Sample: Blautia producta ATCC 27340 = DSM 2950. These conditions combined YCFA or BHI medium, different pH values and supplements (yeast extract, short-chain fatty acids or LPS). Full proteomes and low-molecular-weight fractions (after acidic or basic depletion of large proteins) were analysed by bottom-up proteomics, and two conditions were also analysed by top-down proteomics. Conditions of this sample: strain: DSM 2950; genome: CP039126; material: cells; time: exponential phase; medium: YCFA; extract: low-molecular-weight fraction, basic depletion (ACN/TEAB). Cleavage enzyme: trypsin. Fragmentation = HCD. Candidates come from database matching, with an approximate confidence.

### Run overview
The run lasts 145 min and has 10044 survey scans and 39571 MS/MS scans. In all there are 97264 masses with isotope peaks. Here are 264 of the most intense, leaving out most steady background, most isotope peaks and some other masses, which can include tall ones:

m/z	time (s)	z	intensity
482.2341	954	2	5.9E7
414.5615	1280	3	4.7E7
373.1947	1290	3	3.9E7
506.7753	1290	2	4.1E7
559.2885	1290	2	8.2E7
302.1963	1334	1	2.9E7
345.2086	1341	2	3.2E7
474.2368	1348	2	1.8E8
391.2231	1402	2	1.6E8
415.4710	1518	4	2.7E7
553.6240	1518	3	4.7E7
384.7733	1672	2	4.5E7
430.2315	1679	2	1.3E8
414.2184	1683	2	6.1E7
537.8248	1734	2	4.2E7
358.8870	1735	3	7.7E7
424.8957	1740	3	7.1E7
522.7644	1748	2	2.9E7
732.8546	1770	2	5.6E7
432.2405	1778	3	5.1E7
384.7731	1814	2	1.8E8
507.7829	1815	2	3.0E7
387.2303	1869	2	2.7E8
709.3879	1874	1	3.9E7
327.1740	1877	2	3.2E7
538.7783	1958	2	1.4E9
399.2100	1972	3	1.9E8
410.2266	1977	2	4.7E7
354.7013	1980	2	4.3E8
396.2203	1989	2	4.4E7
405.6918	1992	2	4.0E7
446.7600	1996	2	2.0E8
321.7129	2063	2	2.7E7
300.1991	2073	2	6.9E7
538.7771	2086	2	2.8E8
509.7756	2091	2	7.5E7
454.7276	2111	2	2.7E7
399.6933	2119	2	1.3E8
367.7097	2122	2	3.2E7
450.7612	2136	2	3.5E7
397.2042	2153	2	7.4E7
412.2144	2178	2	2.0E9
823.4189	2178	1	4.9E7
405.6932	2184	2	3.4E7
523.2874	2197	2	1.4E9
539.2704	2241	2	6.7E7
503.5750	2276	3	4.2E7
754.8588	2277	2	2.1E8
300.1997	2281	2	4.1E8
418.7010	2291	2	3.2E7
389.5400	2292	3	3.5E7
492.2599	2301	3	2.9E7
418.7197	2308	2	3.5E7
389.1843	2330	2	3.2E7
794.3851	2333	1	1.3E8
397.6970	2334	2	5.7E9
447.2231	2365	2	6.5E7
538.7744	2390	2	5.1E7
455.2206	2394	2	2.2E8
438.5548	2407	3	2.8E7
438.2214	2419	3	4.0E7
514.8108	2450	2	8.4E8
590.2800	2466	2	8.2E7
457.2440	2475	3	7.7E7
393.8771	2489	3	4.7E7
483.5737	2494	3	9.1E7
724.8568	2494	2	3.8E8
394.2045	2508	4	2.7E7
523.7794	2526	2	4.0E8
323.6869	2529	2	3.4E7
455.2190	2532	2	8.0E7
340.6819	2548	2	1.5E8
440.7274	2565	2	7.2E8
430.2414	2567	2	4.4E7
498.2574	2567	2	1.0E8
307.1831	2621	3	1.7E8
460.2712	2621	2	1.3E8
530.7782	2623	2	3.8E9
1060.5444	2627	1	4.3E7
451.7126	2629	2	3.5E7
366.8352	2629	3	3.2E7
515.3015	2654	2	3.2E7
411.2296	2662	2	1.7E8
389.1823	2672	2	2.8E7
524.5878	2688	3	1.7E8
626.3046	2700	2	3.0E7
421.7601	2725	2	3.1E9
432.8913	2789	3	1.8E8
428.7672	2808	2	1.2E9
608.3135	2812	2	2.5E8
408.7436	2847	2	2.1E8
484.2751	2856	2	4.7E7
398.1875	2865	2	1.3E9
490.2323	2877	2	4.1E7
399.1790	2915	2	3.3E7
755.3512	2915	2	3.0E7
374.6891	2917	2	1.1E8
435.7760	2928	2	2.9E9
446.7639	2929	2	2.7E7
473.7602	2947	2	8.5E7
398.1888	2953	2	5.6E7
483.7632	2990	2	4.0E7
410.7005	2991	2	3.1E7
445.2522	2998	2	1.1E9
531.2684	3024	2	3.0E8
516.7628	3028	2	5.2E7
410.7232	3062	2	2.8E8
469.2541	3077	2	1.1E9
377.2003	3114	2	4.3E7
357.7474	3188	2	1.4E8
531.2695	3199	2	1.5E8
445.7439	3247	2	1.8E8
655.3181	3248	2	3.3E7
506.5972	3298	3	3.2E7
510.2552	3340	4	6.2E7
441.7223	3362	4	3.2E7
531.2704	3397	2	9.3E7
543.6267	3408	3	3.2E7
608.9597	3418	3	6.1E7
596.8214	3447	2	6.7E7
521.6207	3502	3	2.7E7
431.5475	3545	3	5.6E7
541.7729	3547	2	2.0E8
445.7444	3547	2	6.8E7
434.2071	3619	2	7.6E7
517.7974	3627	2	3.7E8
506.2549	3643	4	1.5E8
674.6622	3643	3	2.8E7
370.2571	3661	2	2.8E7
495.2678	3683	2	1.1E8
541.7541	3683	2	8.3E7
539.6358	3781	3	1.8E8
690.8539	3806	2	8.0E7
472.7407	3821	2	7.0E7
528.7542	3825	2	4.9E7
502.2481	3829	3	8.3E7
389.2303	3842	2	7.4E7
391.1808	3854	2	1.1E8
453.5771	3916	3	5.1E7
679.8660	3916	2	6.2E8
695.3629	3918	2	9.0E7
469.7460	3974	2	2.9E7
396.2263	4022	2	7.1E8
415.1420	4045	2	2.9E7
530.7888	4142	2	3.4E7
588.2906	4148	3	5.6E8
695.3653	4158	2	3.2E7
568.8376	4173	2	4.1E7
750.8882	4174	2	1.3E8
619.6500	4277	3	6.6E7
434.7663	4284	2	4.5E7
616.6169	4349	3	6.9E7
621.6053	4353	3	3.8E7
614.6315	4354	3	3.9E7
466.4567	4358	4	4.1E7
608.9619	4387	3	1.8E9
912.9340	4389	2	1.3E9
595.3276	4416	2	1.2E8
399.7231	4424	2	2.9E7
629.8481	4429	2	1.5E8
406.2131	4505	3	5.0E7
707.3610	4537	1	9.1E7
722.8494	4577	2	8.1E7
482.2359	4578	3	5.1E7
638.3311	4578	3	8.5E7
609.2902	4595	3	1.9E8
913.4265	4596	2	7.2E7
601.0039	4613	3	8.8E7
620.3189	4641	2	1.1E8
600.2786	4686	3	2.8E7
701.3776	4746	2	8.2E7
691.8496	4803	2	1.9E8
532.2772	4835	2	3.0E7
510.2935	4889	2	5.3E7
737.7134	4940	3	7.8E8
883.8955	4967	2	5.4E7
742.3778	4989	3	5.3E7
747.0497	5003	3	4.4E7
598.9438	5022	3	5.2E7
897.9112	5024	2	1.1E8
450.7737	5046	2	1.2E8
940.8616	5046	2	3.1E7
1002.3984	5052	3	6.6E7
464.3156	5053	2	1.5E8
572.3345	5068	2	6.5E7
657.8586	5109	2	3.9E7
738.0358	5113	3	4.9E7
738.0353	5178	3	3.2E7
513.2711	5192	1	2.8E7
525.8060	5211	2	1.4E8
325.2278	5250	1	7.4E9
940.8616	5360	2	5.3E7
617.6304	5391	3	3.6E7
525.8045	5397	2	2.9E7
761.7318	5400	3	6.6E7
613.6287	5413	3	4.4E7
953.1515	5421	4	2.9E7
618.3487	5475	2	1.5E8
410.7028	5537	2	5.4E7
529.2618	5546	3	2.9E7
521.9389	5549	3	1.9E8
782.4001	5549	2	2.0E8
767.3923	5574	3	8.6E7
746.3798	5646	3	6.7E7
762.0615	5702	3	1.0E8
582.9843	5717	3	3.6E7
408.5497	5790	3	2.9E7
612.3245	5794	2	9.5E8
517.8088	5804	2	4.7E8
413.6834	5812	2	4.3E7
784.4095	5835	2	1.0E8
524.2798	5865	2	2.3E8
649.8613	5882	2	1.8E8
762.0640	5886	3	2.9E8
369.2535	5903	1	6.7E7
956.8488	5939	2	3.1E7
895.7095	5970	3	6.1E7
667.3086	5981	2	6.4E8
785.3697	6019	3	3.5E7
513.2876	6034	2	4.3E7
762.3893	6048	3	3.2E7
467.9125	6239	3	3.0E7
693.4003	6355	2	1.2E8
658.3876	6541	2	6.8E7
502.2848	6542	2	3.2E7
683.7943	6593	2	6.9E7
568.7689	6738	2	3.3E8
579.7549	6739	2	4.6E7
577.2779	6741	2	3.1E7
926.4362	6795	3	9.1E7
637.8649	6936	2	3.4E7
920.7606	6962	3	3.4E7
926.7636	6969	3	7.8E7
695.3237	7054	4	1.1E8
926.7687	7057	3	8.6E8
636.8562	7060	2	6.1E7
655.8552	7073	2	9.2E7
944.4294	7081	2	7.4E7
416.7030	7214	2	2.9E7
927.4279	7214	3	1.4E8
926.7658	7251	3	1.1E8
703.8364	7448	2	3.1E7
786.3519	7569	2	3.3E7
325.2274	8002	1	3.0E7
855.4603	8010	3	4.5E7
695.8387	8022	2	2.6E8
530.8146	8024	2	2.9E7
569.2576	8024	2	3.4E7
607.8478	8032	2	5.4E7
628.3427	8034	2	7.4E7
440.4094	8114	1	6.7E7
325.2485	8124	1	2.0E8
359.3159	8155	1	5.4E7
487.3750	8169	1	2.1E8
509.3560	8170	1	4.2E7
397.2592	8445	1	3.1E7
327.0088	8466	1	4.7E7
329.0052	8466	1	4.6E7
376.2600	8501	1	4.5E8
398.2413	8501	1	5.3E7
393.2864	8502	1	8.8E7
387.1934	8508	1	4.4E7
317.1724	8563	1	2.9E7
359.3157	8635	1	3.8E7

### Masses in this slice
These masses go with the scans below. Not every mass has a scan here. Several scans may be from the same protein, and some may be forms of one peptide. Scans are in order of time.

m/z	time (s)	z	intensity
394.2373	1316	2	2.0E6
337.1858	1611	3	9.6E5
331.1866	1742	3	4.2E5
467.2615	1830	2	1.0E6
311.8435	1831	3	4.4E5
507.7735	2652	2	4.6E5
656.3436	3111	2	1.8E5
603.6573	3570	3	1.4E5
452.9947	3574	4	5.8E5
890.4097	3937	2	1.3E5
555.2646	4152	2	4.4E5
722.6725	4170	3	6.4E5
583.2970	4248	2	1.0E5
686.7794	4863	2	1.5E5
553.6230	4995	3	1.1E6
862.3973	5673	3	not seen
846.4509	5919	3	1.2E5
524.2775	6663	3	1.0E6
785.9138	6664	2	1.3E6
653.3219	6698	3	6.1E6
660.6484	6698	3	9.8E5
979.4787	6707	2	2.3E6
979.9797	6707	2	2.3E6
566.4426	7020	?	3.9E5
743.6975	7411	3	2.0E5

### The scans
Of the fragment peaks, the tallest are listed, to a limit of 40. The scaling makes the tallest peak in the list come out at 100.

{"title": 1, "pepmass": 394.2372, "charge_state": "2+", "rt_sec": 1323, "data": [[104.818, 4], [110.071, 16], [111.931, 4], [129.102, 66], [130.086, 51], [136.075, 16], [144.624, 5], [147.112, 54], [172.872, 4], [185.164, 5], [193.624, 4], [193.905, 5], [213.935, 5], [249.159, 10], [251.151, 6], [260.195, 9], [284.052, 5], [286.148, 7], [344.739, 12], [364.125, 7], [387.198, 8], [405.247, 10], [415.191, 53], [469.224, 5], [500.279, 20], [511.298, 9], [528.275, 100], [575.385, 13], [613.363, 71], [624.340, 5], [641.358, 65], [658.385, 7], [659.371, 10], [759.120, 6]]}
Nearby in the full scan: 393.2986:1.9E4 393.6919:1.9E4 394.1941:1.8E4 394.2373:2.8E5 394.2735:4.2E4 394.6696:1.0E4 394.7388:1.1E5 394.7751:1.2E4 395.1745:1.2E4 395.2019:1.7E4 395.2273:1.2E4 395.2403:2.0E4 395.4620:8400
Marked peaks: 147.112 (y1 +K) | 260.195 (y2 +L) | 659.371 (y6) | 415.191 (b4) | 528.275 (b5 +L) | 641.358 (b6 +L) | 129.102 (y1-H2O) | 130.086 (y1-NH3) | 387.198 (a4) | 500.279 (a5) | 613.363 (a6)
Best match: KDGNLLK, 85%
From: Glutamate synthase large subunit (gltB, A0ABX6J8Z2)

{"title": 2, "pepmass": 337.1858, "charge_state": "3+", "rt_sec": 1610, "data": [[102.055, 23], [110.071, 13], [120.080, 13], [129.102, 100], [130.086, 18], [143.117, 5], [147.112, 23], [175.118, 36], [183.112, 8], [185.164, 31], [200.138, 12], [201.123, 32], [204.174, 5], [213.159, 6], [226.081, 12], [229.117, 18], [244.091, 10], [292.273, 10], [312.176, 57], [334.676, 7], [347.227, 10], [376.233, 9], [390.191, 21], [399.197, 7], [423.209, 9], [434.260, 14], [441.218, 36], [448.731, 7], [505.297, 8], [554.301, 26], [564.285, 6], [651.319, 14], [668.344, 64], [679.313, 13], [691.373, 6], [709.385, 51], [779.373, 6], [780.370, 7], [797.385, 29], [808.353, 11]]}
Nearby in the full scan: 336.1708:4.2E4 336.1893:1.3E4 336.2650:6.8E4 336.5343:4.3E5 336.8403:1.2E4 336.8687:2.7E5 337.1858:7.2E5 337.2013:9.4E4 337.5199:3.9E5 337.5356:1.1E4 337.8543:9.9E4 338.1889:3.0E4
Marked peaks: 175.118 (y1 +R) | 312.176 (y2 +H) | 441.218 (y3 +E) | 554.301 (y4 +L) | 668.344 (y5 +N) | 334.676 (y5^2) | 797.385 (y6 +E) | 399.197 (y6^2) | 448.731 (y7^2 +V) | 213.159 (b2 +IV) | 423.209 (y3-H2O) | 651.319 (y5-NH3) | 779.373 (y6-H2O) | 390.191 (y6-H2O^2) | 185.164 (a2) | 201.123 (int(VE-CO)) | 226.081 (int(EN-H2O)) | 229.117 (int(VE)) | 244.091 (int(EN)) | 102.055 (Imm-E) | 110.071 (Imm-H)
Best match: IVENLEHR, 99%
From: Glutamate synthase large subunit (gltB, A0ABX6J8Z2)
Looks chimeric with: VAKGFASSIK/3 at m/z 336.53, with 147.112 (y1) | 347.227 (y3) | 434.260 (y4) | 505.297 (y5) | 709.385 (y7)

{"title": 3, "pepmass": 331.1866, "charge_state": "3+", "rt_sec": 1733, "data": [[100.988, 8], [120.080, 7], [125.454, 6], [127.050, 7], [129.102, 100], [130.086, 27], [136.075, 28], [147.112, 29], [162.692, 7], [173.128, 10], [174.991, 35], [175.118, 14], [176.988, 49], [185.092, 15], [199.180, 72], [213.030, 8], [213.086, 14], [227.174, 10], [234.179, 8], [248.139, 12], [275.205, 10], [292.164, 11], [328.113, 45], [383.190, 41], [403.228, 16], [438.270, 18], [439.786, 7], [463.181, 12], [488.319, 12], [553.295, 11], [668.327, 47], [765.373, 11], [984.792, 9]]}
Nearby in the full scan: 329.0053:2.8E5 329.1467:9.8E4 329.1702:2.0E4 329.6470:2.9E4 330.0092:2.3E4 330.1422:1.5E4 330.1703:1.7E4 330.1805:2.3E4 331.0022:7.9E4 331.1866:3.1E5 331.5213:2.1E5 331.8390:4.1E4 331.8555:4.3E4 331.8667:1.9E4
Marked peaks: 147.112 (y1 +K) | 275.205 (y2 +K) | 438.270 (y3 +Y) | 553.295 (y4 +D) | 668.327 (y5 +D) | 765.373 (y6 +P) | 383.190 (y6^2) | 227.174 (b2 +II) | 129.102 (y1-H2O) | 130.086 (y1-NH3) | 199.180 (a2) | 185.092 (int(PD-CO)) | 213.086 (int(PD)) | 292.164 (int(YK)) | 328.113 (int(PDD)) | 136.075 (Imm-Y)
Best match: IIPDDYKK, 99%
From: Glutamate synthase large subunit (gltB, A0ABX6J8Z2)

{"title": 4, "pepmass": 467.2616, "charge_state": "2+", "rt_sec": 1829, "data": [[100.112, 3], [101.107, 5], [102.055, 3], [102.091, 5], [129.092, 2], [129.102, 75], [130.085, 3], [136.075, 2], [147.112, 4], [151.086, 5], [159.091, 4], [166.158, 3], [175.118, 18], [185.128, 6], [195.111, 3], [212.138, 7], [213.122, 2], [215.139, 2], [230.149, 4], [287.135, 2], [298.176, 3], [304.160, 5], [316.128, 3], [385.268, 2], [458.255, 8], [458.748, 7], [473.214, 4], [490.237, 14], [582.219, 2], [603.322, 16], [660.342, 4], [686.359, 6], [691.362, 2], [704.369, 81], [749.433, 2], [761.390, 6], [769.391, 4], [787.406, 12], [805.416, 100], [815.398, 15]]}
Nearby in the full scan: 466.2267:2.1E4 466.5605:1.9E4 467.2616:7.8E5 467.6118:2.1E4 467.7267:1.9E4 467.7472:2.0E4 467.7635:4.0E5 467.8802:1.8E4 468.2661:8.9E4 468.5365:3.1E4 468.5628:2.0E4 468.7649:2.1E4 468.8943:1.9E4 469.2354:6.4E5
Marked peaks: 175.118 (y1 +R) | 304.160 (y2 +E) | 490.237 (y3 +W) | 603.322 (y4 +L) | 704.369 (y5 +T) | 805.416 (y6 +T) | 230.149 (b2 +KT) | 287.135 (y2-NH3) | 473.214 (y3-NH3) | 686.359 (y5-H2O) | 787.406 (y6-H2O) | 212.138 (b2-H2O) | 213.122 (b2-NH3) | 101.107 (a1) | 458.255 (parent-H2O^2) | 458.748 (parent-NH3^2) | 215.139 (int(TL)) | 316.128 (int(WE)) | 102.055 (Imm-E) | 159.091 (Imm-W)
Best match: KTTLWER, 99%
From: Uncharacterized protein (GXM18_15990, A0ABX6JDH9)

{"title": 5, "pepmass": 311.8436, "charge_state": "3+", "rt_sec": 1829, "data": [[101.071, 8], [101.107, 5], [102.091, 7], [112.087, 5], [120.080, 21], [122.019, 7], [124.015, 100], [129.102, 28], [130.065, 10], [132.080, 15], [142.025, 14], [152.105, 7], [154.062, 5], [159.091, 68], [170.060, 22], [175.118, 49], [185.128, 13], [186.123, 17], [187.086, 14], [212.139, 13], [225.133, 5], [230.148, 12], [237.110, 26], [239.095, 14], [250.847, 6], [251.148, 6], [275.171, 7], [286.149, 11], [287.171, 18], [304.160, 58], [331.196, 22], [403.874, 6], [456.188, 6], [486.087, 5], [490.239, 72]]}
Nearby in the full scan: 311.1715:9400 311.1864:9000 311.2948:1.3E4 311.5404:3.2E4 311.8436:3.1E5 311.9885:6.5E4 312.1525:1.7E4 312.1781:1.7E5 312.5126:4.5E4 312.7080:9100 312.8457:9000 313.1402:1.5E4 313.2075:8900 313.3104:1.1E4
Same neutral mass as scan 4, at another charge and at about the same time. Recurring here: that scan's b2, y1, y2 and y3.
Marked peaks: 175.118 (y1 +R) | 304.160 (y2 +E) | 490.239 (y3 +W) | 230.148 (b2 +KT) | 331.196 (b3 +T) | 286.149 (y2-H2O) | 237.110 (y3-NH3^2) | 212.139 (b2-H2O) | 101.107 (a1) | 112.087 (Imm-R-NH3) | 159.091 (Imm-W)
Best match: KTTLWER, 98%
From: Uncharacterized protein (GXM18_15990, A0ABX6JDH9)

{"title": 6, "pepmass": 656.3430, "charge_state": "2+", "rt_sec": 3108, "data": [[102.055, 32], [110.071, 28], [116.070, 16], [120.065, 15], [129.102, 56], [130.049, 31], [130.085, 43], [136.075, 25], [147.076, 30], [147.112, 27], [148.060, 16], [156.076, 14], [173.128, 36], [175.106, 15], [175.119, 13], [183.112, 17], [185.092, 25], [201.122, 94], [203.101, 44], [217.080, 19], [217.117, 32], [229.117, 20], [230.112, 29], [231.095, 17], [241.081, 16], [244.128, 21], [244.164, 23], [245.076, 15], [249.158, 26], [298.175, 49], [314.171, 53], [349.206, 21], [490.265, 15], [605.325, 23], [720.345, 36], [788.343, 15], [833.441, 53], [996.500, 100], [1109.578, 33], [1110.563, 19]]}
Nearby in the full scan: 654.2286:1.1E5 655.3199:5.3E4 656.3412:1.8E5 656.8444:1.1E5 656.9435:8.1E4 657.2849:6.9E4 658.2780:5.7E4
Marked peaks: 147.112 (y1 +K) | 349.206 (y3 +TT) | 605.325 (y6 +NAA) | 720.345 (y7 +D) | 833.441 (y8 +L) | 996.500 (y9 +Y) | 1109.578 (y10 +I) | 203.101 (b2 +TT) | 129.102 (y1-H2O) | 130.085 (y1-NH3) | 185.092 (b2-H2O) | 298.175 (b3-H2O) | 175.106 (a2) | 201.122 (int(LD-CO)) | 229.117 (int(LD)) | 244.128 (int(AAT)) | 136.075 (Imm-Y)
Best match: TTIYLDNAATTK, 99%
From: Cysteine desulfurase IscS (nifS, A0ABX6JJM9)

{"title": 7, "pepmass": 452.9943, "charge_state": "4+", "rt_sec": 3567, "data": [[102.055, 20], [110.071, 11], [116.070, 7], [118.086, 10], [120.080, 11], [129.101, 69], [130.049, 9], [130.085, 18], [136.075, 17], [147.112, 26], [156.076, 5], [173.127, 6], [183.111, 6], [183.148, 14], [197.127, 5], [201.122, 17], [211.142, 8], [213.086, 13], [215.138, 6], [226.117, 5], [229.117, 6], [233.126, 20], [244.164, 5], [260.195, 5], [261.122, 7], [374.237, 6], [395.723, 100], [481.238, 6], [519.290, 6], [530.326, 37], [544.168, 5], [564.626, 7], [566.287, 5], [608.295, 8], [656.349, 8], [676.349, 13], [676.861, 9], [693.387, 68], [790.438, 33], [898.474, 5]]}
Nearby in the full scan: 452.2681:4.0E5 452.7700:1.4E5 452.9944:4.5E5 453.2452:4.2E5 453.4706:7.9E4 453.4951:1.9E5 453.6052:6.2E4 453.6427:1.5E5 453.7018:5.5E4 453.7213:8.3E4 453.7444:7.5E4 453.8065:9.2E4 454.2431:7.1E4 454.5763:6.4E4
Marked peaks: 147.112 (y1 +K) | 260.195 (y2 +I) | 519.290 (y4 +QM) | 656.349 (y5 +H) | 898.474 (y7 +EL) | 676.349 (y11^2) | 229.117 (b2 +VE) | 129.101 (y1-H2O) | 130.085 (y1-NH3) | 201.122 (a2) | 102.055 (Imm-E) | 110.071 (Imm-H)
Best match: VETKPDIQELHQMIK, 99%
From: Glutamate synthase large subunit (gltB, A0ABX6J8Z2)
Looks chimeric with: LPYGVNLK/2 at m/z 452.27, with 211.142 (b2) | 374.237 (y3) | 530.326 (y5) | 693.387 (y6) | 790.438 (y7)

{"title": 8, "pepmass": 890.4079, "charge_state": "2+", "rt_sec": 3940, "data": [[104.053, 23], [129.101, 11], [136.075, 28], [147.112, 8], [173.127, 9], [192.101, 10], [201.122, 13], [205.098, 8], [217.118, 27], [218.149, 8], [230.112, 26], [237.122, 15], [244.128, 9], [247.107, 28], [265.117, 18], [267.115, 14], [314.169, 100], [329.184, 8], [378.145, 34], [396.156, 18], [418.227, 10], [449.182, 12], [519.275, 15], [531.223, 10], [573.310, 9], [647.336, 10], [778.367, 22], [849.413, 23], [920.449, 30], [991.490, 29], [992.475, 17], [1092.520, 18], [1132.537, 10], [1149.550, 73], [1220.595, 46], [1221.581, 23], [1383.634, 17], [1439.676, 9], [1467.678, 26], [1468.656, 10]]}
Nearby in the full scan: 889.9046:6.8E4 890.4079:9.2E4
Marked peaks: 147.112 (y1 +K) | 218.149 (y2 +A) | 418.227 (y4 +AE) | 519.275 (y5 +T) | 647.336 (y6 +Q) | 778.367 (y7 +M) | 849.413 (y8 +A) | 920.449 (y9 +A) | 991.490 (y10 +A) | 1092.520 (y11 +T) | 1149.550 (y12 +G) | 1220.595 (y13 +A) | 1383.634 (y14 +Y) | 265.117 (b2 +YT) | 396.156 (b3 +M) | 129.101 (y1-H2O) | 201.122 (y2-NH3) | 329.184 (y3-H2O) | 1132.537 (y12-NH3) | 247.107 (b2-H2O) | 378.145 (b3-H2O) | 237.122 (a2) | 230.112 (int(QT)) | 244.128 (int(TAA)) | 104.053 (Imm-M) | 136.075 (Imm-Y)
Best match: YTMYAGTAAAMQTAEAK via the M+1 peak, 99%
From: Uncharacterized protein (GXM18_15990, A0ABX6JDH9)

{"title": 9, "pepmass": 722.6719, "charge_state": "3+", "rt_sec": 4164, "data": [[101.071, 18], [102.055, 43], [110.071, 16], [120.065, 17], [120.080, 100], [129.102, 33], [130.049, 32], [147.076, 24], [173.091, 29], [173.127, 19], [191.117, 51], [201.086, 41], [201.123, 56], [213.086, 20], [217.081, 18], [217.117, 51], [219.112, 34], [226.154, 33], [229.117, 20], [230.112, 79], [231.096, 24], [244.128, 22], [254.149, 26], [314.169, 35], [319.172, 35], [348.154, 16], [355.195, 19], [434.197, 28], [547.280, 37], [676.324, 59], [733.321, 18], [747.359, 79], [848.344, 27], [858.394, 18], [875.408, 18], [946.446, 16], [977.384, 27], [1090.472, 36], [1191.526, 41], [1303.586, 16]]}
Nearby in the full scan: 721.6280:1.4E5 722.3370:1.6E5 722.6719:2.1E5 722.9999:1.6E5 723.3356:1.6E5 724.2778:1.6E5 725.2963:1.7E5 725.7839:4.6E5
Marked peaks: 319.172 (y3 +SGR) | 434.197 (y4 +D) | 547.280 (y5 +L) | 676.324 (y6 +E) | 747.359 (y7 +A) | 875.408 (y8 +Q) | 946.446 (y9 +A) | 1303.586 (y12 +LED) | 219.112 (b2 +FA) | 348.154 (b3 +E) | 858.394 (y8-NH3) | 191.117 (a2) | 314.169 (int(AEL)) | 101.071 (Imm-Q) | 102.055 (Imm-E) | 120.080 (Imm-F)
Best match: FAEEEQKLEDAQAELDSGR via the M+1 peak, 99%
From: MMPL family transporter (GXM18_06735, A0ABX6J940)

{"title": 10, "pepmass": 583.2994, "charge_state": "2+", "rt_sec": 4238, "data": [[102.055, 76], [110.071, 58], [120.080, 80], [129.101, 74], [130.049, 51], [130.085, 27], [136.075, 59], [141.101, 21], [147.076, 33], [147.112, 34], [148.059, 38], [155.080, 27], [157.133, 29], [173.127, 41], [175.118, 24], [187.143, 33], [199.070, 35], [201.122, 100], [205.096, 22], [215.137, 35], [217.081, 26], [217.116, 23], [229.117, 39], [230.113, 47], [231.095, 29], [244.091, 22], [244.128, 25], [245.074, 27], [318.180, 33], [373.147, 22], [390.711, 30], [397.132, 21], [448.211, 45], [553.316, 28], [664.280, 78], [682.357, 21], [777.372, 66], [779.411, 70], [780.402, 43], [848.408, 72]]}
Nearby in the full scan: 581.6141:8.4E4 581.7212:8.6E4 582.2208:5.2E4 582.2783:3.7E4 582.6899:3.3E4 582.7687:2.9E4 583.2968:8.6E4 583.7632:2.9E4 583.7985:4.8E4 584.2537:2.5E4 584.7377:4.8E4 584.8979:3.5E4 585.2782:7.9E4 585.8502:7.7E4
Marked peaks: 175.118 (y1 +R) | 448.211 (y4 +ESG) | 664.280 (y6 +TD) | 777.372 (y7 +I) | 848.408 (y8 +A) | 205.096 (b2 +FG) | 318.180 (b3 +L) | 102.055 (Imm-E) | 120.080 (Imm-F)
Best match: FGLAITDESGR, 90%
From: Glucose-1-phosphate adenylyltransferase (glgC, A0ABX6JE58)

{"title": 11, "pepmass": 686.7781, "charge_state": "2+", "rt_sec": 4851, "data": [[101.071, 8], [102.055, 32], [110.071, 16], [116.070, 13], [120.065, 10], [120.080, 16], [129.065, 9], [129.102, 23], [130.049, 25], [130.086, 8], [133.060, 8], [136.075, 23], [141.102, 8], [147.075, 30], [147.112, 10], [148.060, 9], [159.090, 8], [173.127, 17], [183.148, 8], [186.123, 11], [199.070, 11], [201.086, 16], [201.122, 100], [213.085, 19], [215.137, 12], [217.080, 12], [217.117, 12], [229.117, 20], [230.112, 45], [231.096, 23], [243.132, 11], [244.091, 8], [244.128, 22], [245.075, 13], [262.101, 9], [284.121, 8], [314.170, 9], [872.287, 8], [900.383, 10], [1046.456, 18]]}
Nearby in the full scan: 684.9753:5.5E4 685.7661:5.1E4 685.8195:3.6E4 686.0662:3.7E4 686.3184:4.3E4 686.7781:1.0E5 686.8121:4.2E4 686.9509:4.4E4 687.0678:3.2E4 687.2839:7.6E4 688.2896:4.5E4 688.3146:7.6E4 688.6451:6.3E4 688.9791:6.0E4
Marked peaks: none made
Best match: not identified

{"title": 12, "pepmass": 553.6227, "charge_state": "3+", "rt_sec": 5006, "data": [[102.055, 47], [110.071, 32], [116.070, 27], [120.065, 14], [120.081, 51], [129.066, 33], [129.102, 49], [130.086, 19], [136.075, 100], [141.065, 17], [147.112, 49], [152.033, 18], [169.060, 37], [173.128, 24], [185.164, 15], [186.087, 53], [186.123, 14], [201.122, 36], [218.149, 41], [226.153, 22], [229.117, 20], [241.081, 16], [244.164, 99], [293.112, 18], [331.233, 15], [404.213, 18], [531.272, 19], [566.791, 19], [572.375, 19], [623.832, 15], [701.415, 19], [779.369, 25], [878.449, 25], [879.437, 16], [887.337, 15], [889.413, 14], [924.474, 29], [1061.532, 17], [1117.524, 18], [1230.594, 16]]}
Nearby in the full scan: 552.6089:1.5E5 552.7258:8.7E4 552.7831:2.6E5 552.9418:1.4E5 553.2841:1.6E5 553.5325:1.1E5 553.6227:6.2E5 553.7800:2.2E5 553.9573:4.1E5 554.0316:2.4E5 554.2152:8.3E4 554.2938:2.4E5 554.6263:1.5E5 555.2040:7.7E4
Marked peaks: 147.112 (y1 +K) | 244.164 (y2 +P) | 924.474 (y7) | 1061.532 (y8 +H) | 531.272 (y8^2) | 566.791 (y9^2 +A) | 186.087 (b2 +GQ) | 129.102 (y1-H2O) | 130.086 (y1-NH3) | 226.153 (y2-H2O) | 169.060 (b2-NH3) | 201.122 (int(EV-CO)) | 229.117 (int(EV)) | 293.112 (int(EY)) | 102.055 (Imm-E) | 110.071 (Imm-H) | 120.081 (Imm-F) | 136.075 (Imm-Y)
Best match: GQEVLAHFQEYLPK, 90%
From: Glutamate synthase large subunit (gltB, A0ABX6J8Z2)

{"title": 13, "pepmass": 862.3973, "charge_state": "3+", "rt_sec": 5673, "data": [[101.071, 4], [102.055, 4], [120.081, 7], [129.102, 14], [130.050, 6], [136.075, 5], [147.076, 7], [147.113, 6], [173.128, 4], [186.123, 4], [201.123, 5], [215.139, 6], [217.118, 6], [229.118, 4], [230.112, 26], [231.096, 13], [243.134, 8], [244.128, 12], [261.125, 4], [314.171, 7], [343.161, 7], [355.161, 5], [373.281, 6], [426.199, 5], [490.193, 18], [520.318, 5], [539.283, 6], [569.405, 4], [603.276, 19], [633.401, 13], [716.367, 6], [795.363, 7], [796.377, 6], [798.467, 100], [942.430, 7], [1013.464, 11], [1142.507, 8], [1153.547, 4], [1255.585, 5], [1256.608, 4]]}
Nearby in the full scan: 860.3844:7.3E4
Marked peaks: 147.113 (y1 +K) | 795.363 (y7) | 942.430 (y8 +F) | 1013.464 (y9 +A) | 1142.507 (y10 +E) | 1255.585 (y11 +L) | 243.134 (b2 +LE) | 129.102 (y1-H2O) | 186.123 (y2-H2O) | 215.139 (a2) | 101.071 (Imm-Q) | 102.055 (Imm-E) | 120.081 (Imm-F)
Best match: LEEQGMSPEQAQLEAFNENFSGK via the M+2 peak, 90%
From: Glutamate synthase large subunit (gltB, A0ABX6J8Z2)

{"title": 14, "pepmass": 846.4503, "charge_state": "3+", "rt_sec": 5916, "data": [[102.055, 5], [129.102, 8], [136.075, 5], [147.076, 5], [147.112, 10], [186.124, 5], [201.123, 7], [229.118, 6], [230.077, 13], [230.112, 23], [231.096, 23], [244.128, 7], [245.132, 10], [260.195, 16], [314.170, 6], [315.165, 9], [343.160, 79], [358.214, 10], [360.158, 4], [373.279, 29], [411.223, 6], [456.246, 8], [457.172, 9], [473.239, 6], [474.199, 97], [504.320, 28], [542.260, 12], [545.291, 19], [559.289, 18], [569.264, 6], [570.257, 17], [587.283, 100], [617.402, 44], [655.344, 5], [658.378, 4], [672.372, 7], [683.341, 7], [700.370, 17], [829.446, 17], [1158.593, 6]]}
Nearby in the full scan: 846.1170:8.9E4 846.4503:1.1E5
Marked peaks: 147.112 (y1 +K) | 545.291 (y5) | 658.378 (y6 +I) | 1158.593 (y11) | 129.102 (y1-H2O) | 102.055 (a1) | 136.075 (Imm-Y)
Best match: EKPGVYSFGLVTVGENTVIPSDVK via the M+2 peak, 60%
From: Glucose-1-phosphate adenylyltransferase (glgC, A0ABX6JE58), if the peptide is right

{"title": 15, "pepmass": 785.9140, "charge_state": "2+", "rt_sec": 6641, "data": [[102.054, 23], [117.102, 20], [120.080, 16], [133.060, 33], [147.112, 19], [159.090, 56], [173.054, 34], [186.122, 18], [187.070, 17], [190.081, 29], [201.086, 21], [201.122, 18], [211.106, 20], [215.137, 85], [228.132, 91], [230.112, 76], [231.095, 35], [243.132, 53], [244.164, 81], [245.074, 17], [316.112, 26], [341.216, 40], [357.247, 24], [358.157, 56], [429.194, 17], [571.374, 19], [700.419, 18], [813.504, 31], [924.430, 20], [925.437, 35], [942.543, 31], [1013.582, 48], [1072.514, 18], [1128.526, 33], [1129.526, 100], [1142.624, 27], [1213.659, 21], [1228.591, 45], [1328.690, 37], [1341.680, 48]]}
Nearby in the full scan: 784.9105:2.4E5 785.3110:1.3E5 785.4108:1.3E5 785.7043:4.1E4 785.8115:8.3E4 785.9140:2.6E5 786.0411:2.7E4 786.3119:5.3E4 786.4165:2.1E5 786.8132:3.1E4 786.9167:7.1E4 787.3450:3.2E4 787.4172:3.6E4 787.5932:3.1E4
Marked peaks: 147.112 (y1 +K) | 244.164 (y2 +P) | 357.247 (y3 +L) | 571.374 (y5 +TL) | 700.419 (y6 +E) | 813.504 (y7 +L) | 942.543 (y8 +E) | 1013.582 (y9 +A) | 1142.624 (y10 +E) | 1213.659 (y11 +A) | 1328.690 (y12 +D) | 243.132 (b2 +LE) | 358.157 (b3 +D) | 429.194 (b4 +A) | 215.137 (a2) | 316.112 (int(EDA)) | 102.054 (Imm-E)
Best match: LEDAEAELETLLPK, 99%
From: Uncharacterized protein (GXM18_17650, A0ABX6JER7)

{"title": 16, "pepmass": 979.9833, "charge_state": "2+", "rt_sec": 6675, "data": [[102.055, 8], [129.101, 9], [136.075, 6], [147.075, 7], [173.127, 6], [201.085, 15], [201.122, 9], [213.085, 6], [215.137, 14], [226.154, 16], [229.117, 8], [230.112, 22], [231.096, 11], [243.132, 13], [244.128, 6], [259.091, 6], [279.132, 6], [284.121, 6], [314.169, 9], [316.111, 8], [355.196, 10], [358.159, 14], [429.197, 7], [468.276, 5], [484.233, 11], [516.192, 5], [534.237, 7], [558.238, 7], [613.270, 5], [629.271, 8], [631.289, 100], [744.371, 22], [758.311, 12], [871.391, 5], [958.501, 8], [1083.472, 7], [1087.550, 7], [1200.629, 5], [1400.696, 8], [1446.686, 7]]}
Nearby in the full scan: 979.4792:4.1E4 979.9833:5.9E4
Marked peaks: 534.237 (y4) | 631.289 (y5 +P) | 744.371 (y6 +L) | 958.501 (y8 +TL) | 1087.550 (y9 +E) | 1200.629 (y10 +L) | 1400.696 (y12 +AE) | 243.132 (b2 +LE) | 358.159 (b3 +D) | 429.197 (b4 +A) | 558.238 (b5 +E) | 629.271 (b6 +A) | 758.311 (b7 +E) | 871.391 (b8 +L) | 259.091 (y2-H2O) | 613.270 (y5-H2O) | 1083.472 (b10-H2O) | 215.137 (a2) | 201.085 (int(AE)) | 213.085 (int(ET-H2O)) | 226.154 (int(PK)) | 231.096 (int(ET)) | 314.169 (int(AEL)) | 316.111 (int(EDA)) | 355.196 (int(PKE)) | 468.276 (int(LPKE)) | 484.233 (int(PKEE)) | 102.055 (Imm-E)
Best match: LEDAEAELETLLPKEEE via the M+1 peak, 99%
From: Uncharacterized protein (GXM18_17650, A0ABX6JER7)

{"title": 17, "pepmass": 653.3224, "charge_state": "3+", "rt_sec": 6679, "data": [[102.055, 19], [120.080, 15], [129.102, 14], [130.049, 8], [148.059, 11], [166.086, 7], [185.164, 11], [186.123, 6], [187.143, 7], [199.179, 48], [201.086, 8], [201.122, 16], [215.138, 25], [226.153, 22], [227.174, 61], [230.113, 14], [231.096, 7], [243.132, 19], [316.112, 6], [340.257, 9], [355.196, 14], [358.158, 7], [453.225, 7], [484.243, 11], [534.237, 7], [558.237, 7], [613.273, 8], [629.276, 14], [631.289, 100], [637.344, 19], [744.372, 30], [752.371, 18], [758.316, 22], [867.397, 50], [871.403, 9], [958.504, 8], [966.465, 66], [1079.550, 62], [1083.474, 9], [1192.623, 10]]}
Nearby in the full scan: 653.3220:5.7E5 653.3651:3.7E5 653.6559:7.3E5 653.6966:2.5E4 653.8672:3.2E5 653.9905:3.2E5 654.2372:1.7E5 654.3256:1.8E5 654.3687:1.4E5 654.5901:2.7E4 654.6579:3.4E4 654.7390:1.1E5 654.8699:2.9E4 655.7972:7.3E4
Compared with scan 15, the neutral mass is about 387.13 Da heavier. The peaks in common include scan 15's b2 and b3. Shifted by that mass: scan 15's y1 to 534.237 (y4 here), y2 to 631.289 (y5 here), y3 to 744.372 (y6 here), y5 to 958.504 (y8 here).
Marked peaks: 148.059 (y1 +E) | 534.237 (y4 +KEE) | 631.289 (y5 +P) | 744.372 (y6 +L) | 958.504 (y8 +TL) | 243.132 (b2 +LE) | 358.158 (b3 +D) | 558.237 (b5 +AE) | 629.276 (b6 +A) | 758.316 (b7 +E) | 871.403 (b8 +L) | 130.049 (y1-H2O) | 613.273 (y5-H2O) | 1083.474 (b10-H2O) | 215.138 (a2) | 316.112 (int(EDA)) | 355.196 (int(PKE)) | 102.055 (Imm-E)
Best match: LEDAEAELETLLPKEEE, 99%
From: Uncharacterized protein (GXM18_17650, A0ABX6JER7)
Looks chimeric with: ILIVDDALFMR/2 at m/z 653.37, with 227.174 (b2) | 340.257 (b3) | 453.225 (y3) | 637.344 (y5) | 752.371 (y6) | 867.397 (y7) | 966.465 (y8) | 1079.550 (y9)

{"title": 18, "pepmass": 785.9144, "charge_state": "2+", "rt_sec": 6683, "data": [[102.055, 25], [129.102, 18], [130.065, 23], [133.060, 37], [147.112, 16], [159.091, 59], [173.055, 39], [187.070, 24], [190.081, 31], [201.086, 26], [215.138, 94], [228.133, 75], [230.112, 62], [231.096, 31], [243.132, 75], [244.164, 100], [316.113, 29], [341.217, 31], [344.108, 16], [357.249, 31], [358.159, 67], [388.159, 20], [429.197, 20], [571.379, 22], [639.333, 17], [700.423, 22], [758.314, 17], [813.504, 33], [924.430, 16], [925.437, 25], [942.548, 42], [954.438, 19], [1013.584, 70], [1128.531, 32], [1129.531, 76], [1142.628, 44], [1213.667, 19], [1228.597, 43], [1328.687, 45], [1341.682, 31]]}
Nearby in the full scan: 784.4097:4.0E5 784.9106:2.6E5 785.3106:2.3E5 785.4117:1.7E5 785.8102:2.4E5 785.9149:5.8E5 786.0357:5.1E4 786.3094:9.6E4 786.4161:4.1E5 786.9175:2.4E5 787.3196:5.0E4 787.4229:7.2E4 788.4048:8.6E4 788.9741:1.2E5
Same precursor as scan 15. Recurring here: that scan's y5, y6, y7, y8, y9, y10, y11 and y12.
Marked peaks: 147.112 (y1 +K) | 244.164 (y2 +P) | 357.249 (y3 +L) | 571.379 (y5 +TL) | 700.423 (y6 +E) | 813.504 (y7 +L) | 942.548 (y8 +E) | 1013.584 (y9 +A) | 1142.628 (y10 +E) | 1213.667 (y11 +A) | 1328.687 (y12 +D) | 243.132 (b2 +LE) | 358.159 (b3 +D) | 429.197 (b4 +A) | 758.314 (b7 +EAE) | 129.102 (y1-H2O) | 215.138 (a2) | 187.070 (int(DA)) | 201.086 (int(AE)) | 231.096 (int(ET)) | 316.113 (int(EDA)) | 102.055 (Imm-E)
Best match: LEDAEAELETLLPK, 99%
From: Uncharacterized protein (GXM18_17650, A0ABX6JER7)

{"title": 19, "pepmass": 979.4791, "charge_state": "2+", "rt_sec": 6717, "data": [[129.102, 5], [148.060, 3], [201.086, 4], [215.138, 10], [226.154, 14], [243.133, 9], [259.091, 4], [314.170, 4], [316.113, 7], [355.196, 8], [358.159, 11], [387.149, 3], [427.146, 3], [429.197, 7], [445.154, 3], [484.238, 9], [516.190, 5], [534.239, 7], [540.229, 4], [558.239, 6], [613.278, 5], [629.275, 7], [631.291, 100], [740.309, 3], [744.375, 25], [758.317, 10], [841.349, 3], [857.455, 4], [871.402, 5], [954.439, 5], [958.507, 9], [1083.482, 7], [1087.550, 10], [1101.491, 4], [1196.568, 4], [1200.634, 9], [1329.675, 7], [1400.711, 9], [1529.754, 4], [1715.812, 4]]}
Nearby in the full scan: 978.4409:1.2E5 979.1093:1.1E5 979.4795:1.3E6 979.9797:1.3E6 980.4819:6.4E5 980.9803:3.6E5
The same neutral mass as scan 17, at another charge. Shared peaks include that scan's b6, b7, b8, y1, y4, y5, y6 and y8.
Marked peaks: 148.060 (y1 +E) | 534.239 (y4 +KEE) | 631.291 (y5 +P) | 744.375 (y6 +L) | 857.455 (y7 +L) | 958.507 (y8 +T) | 1087.550 (y9 +E) | 1200.634 (y10 +L) | 1329.675 (y11 +E) | 1400.711 (y12 +A) | 1529.754 (y13 +E) | 1715.812 (y15 +DA) | 243.133 (b2 +LE) | 358.159 (b3 +D) | 429.197 (b4 +A) | 558.239 (b5 +E) | 629.275 (b6 +A) | 758.317 (b7 +E) | 871.402 (b8 +L) | 1101.491 (b10 +ET) | 259.091 (y2-H2O) | 613.278 (y5-H2O) | 540.229 (b5-H2O) | 740.309 (b7-H2O) | 1083.482 (b10-H2O) | 1196.568 (b11-H2O) | 215.138 (a2) | 201.086 (int(AE)) | 226.154 (int(PK)) | 314.170 (int(AEL)) | 316.113 (int(EDA)) | 355.196 (int(PKE)) | 387.149 (int(DAEA)) | 445.154 (int(EDAE)) | 484.238 (int(PKEE))
Best match: LEDAEAELETLLPKEEE, 99%
From: Uncharacterized protein (GXM18_17650, A0ABX6JER7)

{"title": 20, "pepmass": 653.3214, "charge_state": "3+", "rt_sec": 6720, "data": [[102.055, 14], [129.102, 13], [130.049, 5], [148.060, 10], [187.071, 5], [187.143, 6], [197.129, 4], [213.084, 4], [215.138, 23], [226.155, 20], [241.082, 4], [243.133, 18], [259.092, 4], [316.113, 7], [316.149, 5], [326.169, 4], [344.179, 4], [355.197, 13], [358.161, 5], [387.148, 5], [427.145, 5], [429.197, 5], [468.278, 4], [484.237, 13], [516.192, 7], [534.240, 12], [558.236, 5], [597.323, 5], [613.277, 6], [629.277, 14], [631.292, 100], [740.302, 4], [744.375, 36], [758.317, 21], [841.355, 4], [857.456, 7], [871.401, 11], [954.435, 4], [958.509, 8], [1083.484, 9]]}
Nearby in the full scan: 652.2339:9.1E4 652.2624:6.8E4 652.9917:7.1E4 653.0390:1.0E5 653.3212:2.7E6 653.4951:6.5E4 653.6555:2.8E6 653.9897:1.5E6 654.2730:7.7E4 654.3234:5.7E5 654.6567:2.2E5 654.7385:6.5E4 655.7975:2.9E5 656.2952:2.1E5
The same neutral mass as scan 19, at another charge and at about the same time. Shared peaks include scan 19's b7, b8, y1, y4, y5, y6, y7 and y8.
Marked peaks: 148.060 (y1 +E) | 534.240 (y4 +KEE) | 631.292 (y5 +P) | 316.149 (y5^2) | 744.375 (y6 +L) | 857.456 (y7 +L) | 958.509 (y8 +T) | 243.133 (b2 +LE) | 358.161 (b3 +D) | 429.197 (b4 +A) | 558.236 (b5 +E) | 629.277 (b6 +A) | 758.317 (b7 +E) | 871.401 (b8 +L) | 130.049 (y1-H2O) | 259.092 (y2-H2O) | 613.277 (y5-H2O) | 740.302 (b7-H2O) | 1083.484 (b10-H2O) | 215.138 (a2) | 187.071 (int(DA)) | 226.155 (int(PK)) | 316.113 (int(EDA)) | 326.169 (int(LET-H2O)) | 344.179 (int(LET)) | 355.197 (int(PKE)) | 387.148 (int(DAEA)) | 468.278 (int(LPKE)) | 484.237 (int(PKEE)) | 102.055 (Imm-E)
Best match: LEDAEAELETLLPKEEE, 99%
From: Uncharacterized protein (GXM18_17650, A0ABX6JER7)

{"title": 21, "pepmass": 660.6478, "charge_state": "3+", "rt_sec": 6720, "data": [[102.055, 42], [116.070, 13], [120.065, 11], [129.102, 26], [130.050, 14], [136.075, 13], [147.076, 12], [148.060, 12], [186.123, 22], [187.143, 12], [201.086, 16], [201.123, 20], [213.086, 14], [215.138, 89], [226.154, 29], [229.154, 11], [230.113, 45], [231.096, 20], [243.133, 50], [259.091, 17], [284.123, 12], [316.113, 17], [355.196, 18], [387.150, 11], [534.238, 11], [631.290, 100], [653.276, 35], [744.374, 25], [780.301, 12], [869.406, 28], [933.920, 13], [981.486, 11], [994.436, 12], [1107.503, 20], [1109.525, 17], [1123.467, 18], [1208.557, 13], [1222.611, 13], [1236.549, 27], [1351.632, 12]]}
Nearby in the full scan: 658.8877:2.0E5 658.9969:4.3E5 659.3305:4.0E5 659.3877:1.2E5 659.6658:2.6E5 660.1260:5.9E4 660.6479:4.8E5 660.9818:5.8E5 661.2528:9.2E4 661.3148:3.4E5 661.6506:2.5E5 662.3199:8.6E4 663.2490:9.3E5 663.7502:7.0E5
Against scan 17, the neutral mass is about 21.98 Da heavier. Recurring here: scan 17's b2, y1, y4, y5 and y6.
Marked peaks: 148.060 (y1 +E) | 534.238 (y4 +KEE) | 631.290 (y5 +P) | 744.374 (y6 +L) | 1109.525 (y9 +E[Cation:Na]TL) | 1222.611 (y10 +L) | 1351.632 (y11 +E) | 869.406 (y15^2) | 933.920 (y16^2 +E) | 243.133 (b2 +LE) | 1123.467 (b10) | 1236.549 (b11 +L) | 130.050 (y1-H2O) | 259.091 (y2-H2O) | 215.138 (a2) | 1208.557 (a11) | 201.086 (int(AE)) | 226.154 (int(PK)) | 316.113 (int(EDA)) | 355.196 (int(PKE)) | 387.150 (int(DAEA)) | 102.055 (Imm-E)
Best match: LEDAEAELETLLPKEEE with a sodium ion in place of a proton (+21.982 Da); the site is not settled, 90%
From: Uncharacterized protein (GXM18_17650, A0ABX6JER7)

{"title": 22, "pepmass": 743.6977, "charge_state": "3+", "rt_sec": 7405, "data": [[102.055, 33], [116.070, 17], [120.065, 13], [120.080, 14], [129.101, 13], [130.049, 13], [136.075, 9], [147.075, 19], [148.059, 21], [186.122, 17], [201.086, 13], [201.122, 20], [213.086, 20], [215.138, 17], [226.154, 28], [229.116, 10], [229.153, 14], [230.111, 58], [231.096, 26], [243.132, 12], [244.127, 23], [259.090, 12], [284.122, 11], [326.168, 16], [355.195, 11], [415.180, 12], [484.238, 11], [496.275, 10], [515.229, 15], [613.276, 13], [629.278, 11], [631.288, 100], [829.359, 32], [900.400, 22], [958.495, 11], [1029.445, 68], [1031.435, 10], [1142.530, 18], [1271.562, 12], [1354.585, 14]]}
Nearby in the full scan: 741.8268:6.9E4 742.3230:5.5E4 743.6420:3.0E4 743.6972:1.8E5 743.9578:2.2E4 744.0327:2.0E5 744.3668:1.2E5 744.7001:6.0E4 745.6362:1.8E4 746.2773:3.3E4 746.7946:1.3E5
Against scan 17, this peptide measures about 271.13 Da heavier. The peaks in common include that scan's y1, y5 and y8. Shifted by that mass: scan 17's b3 to 629.278 (b5 here), b5 to 829.359 (b7 here), b6 to 900.400 (b8 here), b7 to 1029.445 (b9 here), b8 to 1142.530 (b10 here).
Marked peaks: 148.059 (y1 +E) | 631.288 (y5) | 958.495 (y8 +TLL) | 629.278 (b5) | 829.359 (b7 +AE) | 415.180 (b7^2) | 900.400 (b8 +A) | 1029.445 (b9 +E) | 515.229 (b9^2) | 1142.530 (b10 +L) | 1271.562 (b11 +E) | 130.049 (y1-H2O) | 259.090 (y2-H2O) | 613.276 (y5-H2O) | 1354.585 (b12-H2O) | 201.086 (int(AE)) | 213.086 (int(ET-H2O)) | 215.138 (int(TL)) | 226.154 (int(PK)) | 231.096 (int(ET)) | 243.132 (int(LE)) | 355.195 (int(PKE)) | 484.238 (int(PKEE)) | 102.055 (Imm-E)
Best match: N[Deamidated]RLEDAEAELETLLPKEEE, 85%
From: Uncharacterized protein (GXM18_17650, A0ABX6JER7)

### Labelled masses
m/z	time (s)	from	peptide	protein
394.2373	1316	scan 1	KDGNLLK	gltB
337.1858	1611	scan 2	IVENLEHR	gltB
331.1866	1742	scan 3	IIPDDYKK	gltB
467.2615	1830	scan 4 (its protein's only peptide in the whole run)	KTTLWER	Uncharacterized protein (A0ABX6JDH9) (rests on one peptide)
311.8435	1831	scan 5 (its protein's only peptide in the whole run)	KTTLWER	Uncharacterized protein (A0ABX6JDH9) (rests on one peptide)
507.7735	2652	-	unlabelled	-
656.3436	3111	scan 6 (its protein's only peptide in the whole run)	TTIYLDNAATTK	nifS (rests on one peptide)
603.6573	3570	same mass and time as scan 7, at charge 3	VETKPDIQELHQMIK	gltB
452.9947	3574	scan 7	VETKPDIQELHQMIK	gltB
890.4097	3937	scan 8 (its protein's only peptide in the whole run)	YTMYAGTAAAMQTAEAK via the M+1 peak	Uncharacterized protein (A0ABX6JDH9) (rests on one peptide)
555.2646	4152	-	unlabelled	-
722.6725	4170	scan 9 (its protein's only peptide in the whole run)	FAEEEQKLEDAQAELDSGR via the M+1 peak	MMPL family transporter (A0ABX6J940) (rests on one peptide)
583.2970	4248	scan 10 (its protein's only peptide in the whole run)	FGLAITDESGR	glgC (rests on one peptide)
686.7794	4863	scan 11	unlabelled	-
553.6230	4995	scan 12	GQEVLAHFQEYLPK	gltB
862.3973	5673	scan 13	LEEQGMSPEQAQLEAFNENFSGK via the M+2 peak	gltB
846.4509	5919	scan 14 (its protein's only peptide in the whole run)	EKPGVYSFGLVTVGENTVIPSDVK via the M+2 peak (uncertain)	glgC, if the peptide is right (rests on one peptide)
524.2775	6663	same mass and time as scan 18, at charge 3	LEDAEAELETLLPK	Uncharacterized protein (A0ABX6JER7)
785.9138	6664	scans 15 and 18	LEDAEAELETLLPK	Uncharacterized protein (A0ABX6JER7)
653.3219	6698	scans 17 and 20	LEDAEAELETLLPKEEE	Uncharacterized protein (A0ABX6JER7)
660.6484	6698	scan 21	LEDAEAELETLLPKEEE and a sodium ion in place of a proton (+21.982 Da), position not fixed by the fragments	Uncharacterized protein (A0ABX6JER7)
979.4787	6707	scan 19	LEDAEAELETLLPKEEE	Uncharacterized protein (A0ABX6JER7)
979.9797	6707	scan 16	LEDAEAELETLLPKEEE via the M+1 peak	Uncharacterized protein (A0ABX6JER7)
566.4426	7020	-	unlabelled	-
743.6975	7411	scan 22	N[Deamidated]RLEDAEAELETLLPKEEE	Uncharacterized protein (A0ABX6JER7)

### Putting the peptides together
- Scans 1, 2, 3, 7, 12 and 13: 6 peptides of Glutamate synthase large subunit (gltB, A0ABX6J8Z2). These scans cover residues 40-47, 538-544, 1431-1445, 1456-1469, 1473-1480 and 1488-1510 of its 1513 residues.
- Scans 4, 5 and 8: 2 peptides of Uncharacterized protein (GXM18_15990, A0ABX6JDH9). These scans cover residues 4-20 and 24-30 of its 59 residues.
- Scans 15, 16, 17, 18, 19, 20, 21 and 22: 3 peptides of Uncharacterized protein (GXM18_17650, A0ABX6JER7). These scans cover residues 74-92 of its 92 residues.